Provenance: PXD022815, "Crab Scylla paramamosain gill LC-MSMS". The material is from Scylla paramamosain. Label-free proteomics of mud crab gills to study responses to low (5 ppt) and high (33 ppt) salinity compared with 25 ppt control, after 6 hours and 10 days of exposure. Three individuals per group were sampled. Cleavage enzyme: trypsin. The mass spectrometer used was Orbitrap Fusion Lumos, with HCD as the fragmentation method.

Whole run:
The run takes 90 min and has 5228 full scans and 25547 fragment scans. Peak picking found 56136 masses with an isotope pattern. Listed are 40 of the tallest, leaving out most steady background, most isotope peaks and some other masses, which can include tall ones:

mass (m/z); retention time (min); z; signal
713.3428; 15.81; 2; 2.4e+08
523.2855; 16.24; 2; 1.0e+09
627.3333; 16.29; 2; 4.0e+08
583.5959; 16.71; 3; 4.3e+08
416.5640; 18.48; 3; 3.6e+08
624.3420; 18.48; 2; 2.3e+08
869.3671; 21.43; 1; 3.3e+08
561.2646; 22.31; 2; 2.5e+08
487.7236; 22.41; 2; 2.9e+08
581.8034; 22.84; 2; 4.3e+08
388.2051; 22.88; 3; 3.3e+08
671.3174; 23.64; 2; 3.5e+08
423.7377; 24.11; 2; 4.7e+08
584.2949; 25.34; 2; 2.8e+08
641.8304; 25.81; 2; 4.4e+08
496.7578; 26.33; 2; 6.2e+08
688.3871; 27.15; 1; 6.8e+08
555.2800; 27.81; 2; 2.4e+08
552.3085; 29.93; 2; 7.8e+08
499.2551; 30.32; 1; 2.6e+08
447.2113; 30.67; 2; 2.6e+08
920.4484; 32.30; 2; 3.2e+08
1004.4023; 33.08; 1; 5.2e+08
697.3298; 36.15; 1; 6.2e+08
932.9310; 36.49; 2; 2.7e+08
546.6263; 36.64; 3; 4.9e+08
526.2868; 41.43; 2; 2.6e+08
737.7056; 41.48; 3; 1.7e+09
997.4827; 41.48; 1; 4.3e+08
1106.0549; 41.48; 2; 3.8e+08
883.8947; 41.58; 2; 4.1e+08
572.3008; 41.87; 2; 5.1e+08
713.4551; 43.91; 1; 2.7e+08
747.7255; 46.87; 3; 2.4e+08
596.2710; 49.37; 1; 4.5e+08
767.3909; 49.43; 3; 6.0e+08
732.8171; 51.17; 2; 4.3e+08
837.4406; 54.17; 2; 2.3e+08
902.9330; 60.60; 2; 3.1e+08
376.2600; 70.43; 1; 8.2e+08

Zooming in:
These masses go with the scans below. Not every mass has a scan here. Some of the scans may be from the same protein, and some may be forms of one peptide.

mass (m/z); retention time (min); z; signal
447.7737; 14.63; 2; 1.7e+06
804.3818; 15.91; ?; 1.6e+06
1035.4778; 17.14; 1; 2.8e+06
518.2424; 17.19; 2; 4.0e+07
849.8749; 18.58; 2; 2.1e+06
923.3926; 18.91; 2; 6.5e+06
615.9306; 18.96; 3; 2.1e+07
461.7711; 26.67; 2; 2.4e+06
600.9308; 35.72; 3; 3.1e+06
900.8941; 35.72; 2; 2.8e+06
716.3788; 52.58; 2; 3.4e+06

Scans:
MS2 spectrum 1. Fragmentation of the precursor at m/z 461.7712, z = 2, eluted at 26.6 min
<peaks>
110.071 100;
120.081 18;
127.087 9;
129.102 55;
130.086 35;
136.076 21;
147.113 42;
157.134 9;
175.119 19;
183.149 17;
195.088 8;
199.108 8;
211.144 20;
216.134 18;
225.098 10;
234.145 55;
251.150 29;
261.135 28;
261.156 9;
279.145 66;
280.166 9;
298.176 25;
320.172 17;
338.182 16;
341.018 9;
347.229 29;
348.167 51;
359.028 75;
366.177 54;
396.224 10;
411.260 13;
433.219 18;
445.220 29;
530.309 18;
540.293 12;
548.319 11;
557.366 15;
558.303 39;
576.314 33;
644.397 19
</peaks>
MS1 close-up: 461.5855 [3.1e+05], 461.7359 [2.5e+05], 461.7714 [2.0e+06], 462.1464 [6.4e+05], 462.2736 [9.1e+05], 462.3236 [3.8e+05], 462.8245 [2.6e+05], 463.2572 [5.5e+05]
Top candidate: (fo)-IHSPILSK (90%)
Protein: Tyrosinase copper-binding domain-containing protein (O3P69_004988, A0AAW0UDF1)
Fragment assignments: 110.071 (imm H) | 129.102 (y1-H2O) | 130.086 (y1-NH3) | 147.113 (y1) | 183.149 (internal-PI-CO) | 211.144 (internal-PI) | 216.134 (y2-H2O) | 225.098 (internal-HS) | 234.145 (y2) | 251.150 (a2) | 261.135 (b2-H2O) | 279.145 (b2) | 280.166 (internal-SPI-H2O) | 298.176 (internal-SPI) | 338.182 (a3) | 347.229 (y3) | 348.167 (b3-H2O) | 366.177 (b3) | 411.260 (internal-SPIL) | 445.220 (b4-H2O) | 548.319 (a5) | 557.366 (y5) | 558.303 (b5-H2O) | 576.314 (b5) | 644.397 (y6)

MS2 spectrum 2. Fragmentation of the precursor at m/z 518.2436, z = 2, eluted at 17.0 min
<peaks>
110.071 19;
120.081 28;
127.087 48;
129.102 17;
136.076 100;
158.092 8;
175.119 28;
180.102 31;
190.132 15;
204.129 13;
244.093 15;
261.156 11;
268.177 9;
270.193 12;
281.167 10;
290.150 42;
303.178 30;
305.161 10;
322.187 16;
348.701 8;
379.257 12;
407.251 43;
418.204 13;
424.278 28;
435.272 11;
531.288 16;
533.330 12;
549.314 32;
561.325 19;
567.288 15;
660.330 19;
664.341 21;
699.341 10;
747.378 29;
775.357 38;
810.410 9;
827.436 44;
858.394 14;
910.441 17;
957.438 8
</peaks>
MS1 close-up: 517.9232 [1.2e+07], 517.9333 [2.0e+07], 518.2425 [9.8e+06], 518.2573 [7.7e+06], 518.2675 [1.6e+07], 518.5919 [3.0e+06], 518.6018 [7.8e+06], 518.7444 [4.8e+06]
Top candidate: LM(ox)DELDAGR (99%)
Protein: Tyrosinase copper-binding domain-containing protein (O3P69_004988, A0AAW0UDF1)
Fragment assignments: 158.092 (y1-NH3) | 175.119 (y1) | 303.178 (y3) | 418.204 (y4) | 531.288 (y5) | 660.330 (y6) | 775.357 (y7) | 858.394 (y8-CH4SO)

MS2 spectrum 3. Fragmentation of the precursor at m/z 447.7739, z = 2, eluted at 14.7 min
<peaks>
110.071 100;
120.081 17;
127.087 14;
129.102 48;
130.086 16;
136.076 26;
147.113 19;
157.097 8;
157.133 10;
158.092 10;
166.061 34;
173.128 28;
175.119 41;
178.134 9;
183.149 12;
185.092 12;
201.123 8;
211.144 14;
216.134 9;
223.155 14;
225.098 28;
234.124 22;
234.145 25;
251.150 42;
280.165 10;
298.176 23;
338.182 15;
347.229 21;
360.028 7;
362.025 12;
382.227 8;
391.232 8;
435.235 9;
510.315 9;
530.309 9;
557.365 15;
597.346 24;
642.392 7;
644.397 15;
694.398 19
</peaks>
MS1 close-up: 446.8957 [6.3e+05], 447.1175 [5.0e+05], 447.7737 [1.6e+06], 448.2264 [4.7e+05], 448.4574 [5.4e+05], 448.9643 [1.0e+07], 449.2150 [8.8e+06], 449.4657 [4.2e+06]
Compared with scan 1, this peptide measures about 27.99 Da lighter. The peaks in common include that scan's y1, y2, y3, y5 and y6. Shifted by that mass: scan 1's b2 to 251.150, b3 to 338.182.
Top candidate: IHSPILSK (99%)
Protein: Tyrosinase copper-binding domain-containing protein (O3P69_004988, A0AAW0UDF1)
Fragment assignments: 110.071 (imm H) | 129.102 (y1-H2O) | 130.086 (y1-NH3) | 147.113 (y1) | 157.097 (internal-SP-CO) | 173.128 (internal-LS-CO) | 183.149 (internal-PI-CO) | 185.092 (internal-SP) | 201.123 (internal-LS) | 211.144 (internal-PI) | 216.134 (y2-H2O) | 223.155 (a2) | 225.098 (internal-HS) | 234.145 (y2) | 251.150 (b2) | 280.165 (internal-SPI-H2O) | 298.176 (internal-SPI) | 338.182 (b3) | 347.229 (y3) | 382.227 (y7-H2O++) | 391.232 (y7++) | 435.235 (b4) | 530.309 (b5-H2O) | 557.365 (y5) | 644.397 (y6)

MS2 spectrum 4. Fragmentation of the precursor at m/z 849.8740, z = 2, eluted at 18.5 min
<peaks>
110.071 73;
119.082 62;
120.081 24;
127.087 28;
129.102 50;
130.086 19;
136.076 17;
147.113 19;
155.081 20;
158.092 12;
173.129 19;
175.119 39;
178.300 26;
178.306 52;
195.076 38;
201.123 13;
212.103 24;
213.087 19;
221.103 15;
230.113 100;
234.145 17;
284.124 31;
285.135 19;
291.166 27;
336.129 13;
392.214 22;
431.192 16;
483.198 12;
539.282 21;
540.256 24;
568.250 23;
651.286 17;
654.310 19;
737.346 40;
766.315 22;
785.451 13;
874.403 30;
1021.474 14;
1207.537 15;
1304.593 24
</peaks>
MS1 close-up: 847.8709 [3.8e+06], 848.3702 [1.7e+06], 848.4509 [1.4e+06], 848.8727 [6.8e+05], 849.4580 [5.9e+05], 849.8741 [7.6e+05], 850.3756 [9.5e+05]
Top candidate: TQTPGEFHM(ox)DFTGSK (60%) or TQTP(ox)GEFHMDFTGSK (35%)
Protein: Tyrosinase copper-binding domain-containing protein (O3P69_004988, A0AAW0UDF1)
Fragment assignments for the first candidate: 110.071 (imm H) | 120.081 (imm F) | 129.102 (y1-H2O) | 130.086 (y1-NH3) | 147.113 (y1) | 212.103 (b2-H2O) | 213.087 (b2-NH3) | 230.113 (b2) | 234.145 (y2) | 284.124 (internal-PGE) | 291.166 (y3) | 392.214 (y4) | 431.192 (internal-PGEF) | 539.282 (y5) | 568.250 (internal-PGEFH) | 654.310 (y6) | 737.346 (y7-CH4SO) | 874.403 (y8-CH4SO) | 1021.474 (y9-CH4SO) | 1207.537 (y11-CH4SO) | 1304.593 (y12-CH4SO)

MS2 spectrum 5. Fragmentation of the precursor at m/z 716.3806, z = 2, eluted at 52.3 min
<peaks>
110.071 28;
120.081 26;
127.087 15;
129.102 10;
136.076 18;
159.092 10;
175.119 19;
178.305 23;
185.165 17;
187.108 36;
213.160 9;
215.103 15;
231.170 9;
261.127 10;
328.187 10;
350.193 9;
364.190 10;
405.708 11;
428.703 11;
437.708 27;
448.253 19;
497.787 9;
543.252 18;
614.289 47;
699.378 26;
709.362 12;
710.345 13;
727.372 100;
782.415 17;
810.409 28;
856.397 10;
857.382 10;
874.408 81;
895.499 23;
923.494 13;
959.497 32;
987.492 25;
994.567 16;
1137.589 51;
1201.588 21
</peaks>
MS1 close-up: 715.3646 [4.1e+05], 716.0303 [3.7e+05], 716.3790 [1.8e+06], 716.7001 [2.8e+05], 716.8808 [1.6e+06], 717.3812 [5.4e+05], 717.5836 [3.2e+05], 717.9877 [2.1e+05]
Top candidate: QREEALM(ox)LVDVL (99%)
Protein: Tyrosinase copper-binding domain-containing protein (O3P69_004988, A0AAW0UDF1)
Fragment assignments: 187.108 (internal-VD-CO) | 213.160 (y2-H2O) | 215.103 (internal-VD) | 231.170 (y2) | 261.127 (internal-LM(ox)) | 328.187 (y3-H2O) | 364.190 (b6++) | 428.703 (b7-H2O++) | 437.708 (b7++) | 543.252 (b4) | 614.289 (b5) | 699.378 (a6) | 709.362 (b6-H2O) | 710.345 (b6-NH3) | 727.372 (b6) | 810.409 (b7-CH4SO) | 856.397 (b7-H2O) | 857.382 (b7-NH3) | 874.408 (b7) | 923.494 (b8-CH4SO) | 959.497 (a8) | 987.492 (b8) | 1137.589 (b10-CH4SO) | 1201.588 (b10)

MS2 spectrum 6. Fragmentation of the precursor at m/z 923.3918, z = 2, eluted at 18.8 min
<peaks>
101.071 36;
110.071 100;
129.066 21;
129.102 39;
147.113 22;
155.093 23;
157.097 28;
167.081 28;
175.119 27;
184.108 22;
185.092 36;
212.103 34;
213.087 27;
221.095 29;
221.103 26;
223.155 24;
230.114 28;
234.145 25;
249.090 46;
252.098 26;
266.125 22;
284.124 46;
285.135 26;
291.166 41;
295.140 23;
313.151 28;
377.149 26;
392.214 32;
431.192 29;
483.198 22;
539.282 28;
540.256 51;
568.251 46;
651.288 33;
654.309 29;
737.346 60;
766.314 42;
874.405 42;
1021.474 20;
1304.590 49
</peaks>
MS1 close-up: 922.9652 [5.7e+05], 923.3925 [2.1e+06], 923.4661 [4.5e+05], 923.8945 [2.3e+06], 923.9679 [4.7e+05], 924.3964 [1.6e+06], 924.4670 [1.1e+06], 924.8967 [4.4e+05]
Top candidate: M(ox)TQTPGEFHM(ox)DFTGSK (98%)
Protein: Tyrosinase copper-binding domain-containing protein (O3P69_004988, A0AAW0UDF1)
Fragment assignments: 101.071 (imm Q) | 110.071 (imm H) | 129.102 (y1-H2O) | 147.113 (y1) | 185.092 (b2-CH4SO) | 221.095 (a2) | 234.145 (y2) | 249.090 (b2) | 284.124 (internal-PGE) | 291.166 (y3) | 313.151 (b3-CH4SO) | 377.149 (b3) | 392.214 (y4) | 431.192 (internal-PGEF) | 539.282 (y5) | 568.251 (internal-PGEFH) | 654.309 (y6) | 737.346 (y7-CH4SO) | 874.405 (y8-CH4SO) | 1021.474 (y9-CH4SO) | 1304.590 (y12-CH4SO)

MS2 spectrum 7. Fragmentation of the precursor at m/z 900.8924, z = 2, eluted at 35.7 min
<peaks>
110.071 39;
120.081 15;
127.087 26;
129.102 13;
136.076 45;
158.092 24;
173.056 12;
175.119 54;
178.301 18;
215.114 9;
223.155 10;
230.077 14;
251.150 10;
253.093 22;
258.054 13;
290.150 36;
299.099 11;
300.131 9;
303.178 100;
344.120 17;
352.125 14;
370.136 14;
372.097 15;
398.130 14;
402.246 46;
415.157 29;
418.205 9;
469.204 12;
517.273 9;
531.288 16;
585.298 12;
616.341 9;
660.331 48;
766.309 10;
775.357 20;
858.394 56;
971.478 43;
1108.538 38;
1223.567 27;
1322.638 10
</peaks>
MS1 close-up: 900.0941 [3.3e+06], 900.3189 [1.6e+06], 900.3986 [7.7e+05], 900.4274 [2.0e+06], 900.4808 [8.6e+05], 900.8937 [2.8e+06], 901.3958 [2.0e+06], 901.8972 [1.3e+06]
Against scan 2, the neutral mass is about 765.30 Da heavier. The peaks in common include scan 2's y1, y3, y4, y5, y6 and y7.
Top candidate: DGGNAVN(deam)HLM(ox)DELDAGR (95%)
Protein: Tyrosinase copper-binding domain-containing protein (O3P69_004988, A0AAW0UDF1)
Fragment assignments: 110.071 (imm H) | 158.092 (y1-NH3) | 173.056 (b2) | 175.119 (y1) | 215.114 (y2-NH3) | 223.155 (internal-HL-CO) | 230.077 (b3) | 251.150 (internal-HL) | 253.093 (internal-N(deam)H) | 300.131 (internal-GGNA) | 303.178 (y3) | 344.120 (b4) | 398.130 (b5-NH3) | 415.157 (b5) | 418.205 (y4) | 531.288 (y5) | 660.331 (y6) | 766.309 (b8) | 775.357 (y7) | 858.394 (y8-CH4SO) | 971.478 (y9-CH4SO) | 1108.538 (y10-CH4SO) | 1223.567 (y11-CH4SO) | 1322.638 (y12-CH4SO)

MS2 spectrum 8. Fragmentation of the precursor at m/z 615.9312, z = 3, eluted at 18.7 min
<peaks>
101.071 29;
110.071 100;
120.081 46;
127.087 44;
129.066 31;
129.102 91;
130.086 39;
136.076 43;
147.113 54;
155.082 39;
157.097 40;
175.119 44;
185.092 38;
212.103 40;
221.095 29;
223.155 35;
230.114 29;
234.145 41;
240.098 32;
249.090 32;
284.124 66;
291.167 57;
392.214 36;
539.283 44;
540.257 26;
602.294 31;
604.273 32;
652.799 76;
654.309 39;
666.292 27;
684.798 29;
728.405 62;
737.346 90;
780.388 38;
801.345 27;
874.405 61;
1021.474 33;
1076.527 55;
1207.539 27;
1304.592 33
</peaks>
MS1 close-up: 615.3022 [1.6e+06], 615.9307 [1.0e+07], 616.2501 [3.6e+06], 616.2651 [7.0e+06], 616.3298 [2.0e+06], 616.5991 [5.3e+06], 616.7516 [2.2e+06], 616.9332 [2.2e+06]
The same neutral mass as scan 6, at another charge and at about the same time. The peaks in common include scan 6's b2, y1, y2, y3, y4, y5 and y6.
Top candidate: M(ox)TQTPGEFHM(ox)DFTGSK (99%)
Protein: Tyrosinase copper-binding domain-containing protein (O3P69_004988, A0AAW0UDF1)
Fragment assignments: 101.071 (imm Q) | 110.071 (imm H) | 120.081 (imm F) | 129.102 (y1-H2O) | 130.086 (y1-NH3) | 147.113 (y1) | 185.092 (b2-CH4SO) | 221.095 (a2) | 234.145 (y2) | 249.090 (b2) | 284.124 (internal-PGE) | 291.167 (y3) | 392.214 (y4) | 539.283 (y5) | 652.799 (y12-CH4SO++) | 654.309 (y6) | 684.798 (y12++) | 737.346 (y7-CH4SO) | 801.345 (y7) | 874.405 (y8-CH4SO) | 1021.474 (y9-CH4SO) | 1207.539 (y11-CH4SO) | 1304.592 (y12-CH4SO)

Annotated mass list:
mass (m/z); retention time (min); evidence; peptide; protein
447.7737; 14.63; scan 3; IHSPILSK; Tyrosinase copper-binding domain-containing protein (A0AAW0UDF1)
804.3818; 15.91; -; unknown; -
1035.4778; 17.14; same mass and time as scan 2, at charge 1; LM(ox)DELDAGR; Tyrosinase copper-binding domain-containing protein (A0AAW0UDF1)
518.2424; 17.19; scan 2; LM(ox)DELDAGR; Tyrosinase copper-binding domain-containing protein (A0AAW0UDF1)
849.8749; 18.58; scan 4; TQTPGEFHM(ox)DFTGSK (site uncertain); Tyrosinase copper-binding domain-containing protein (A0AAW0UDF1)
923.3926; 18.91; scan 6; M(ox)TQTPGEFHM(ox)DFTGSK; Tyrosinase copper-binding domain-containing protein (A0AAW0UDF1)
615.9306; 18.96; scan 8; M(ox)TQTPGEFHM(ox)DFTGSK; Tyrosinase copper-binding domain-containing protein (A0AAW0UDF1)
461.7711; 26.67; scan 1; (fo)-IHSPILSK; Tyrosinase copper-binding domain-containing protein (A0AAW0UDF1)
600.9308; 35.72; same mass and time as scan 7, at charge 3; DGGNAVN(deam)HLM(ox)DELDAGR; Tyrosinase copper-binding domain-containing protein (A0AAW0UDF1)
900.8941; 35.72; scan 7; DGGNAVN(deam)HLM(ox)DELDAGR; Tyrosinase copper-binding domain-containing protein (A0AAW0UDF1)
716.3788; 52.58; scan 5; QREEALM(ox)LVDVL; Tyrosinase copper-binding domain-containing protein (A0AAW0UDF1)

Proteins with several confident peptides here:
- Scans 1, 2, 3, 4, 5, 6, 7 and 8: 6 peptides of Tyrosinase copper-binding domain-containing protein (O3P69_004988, A0AAW0UDF1). These scans cover residues 35-42, 64-80, 95-106 and 175-190 of its 834 residues.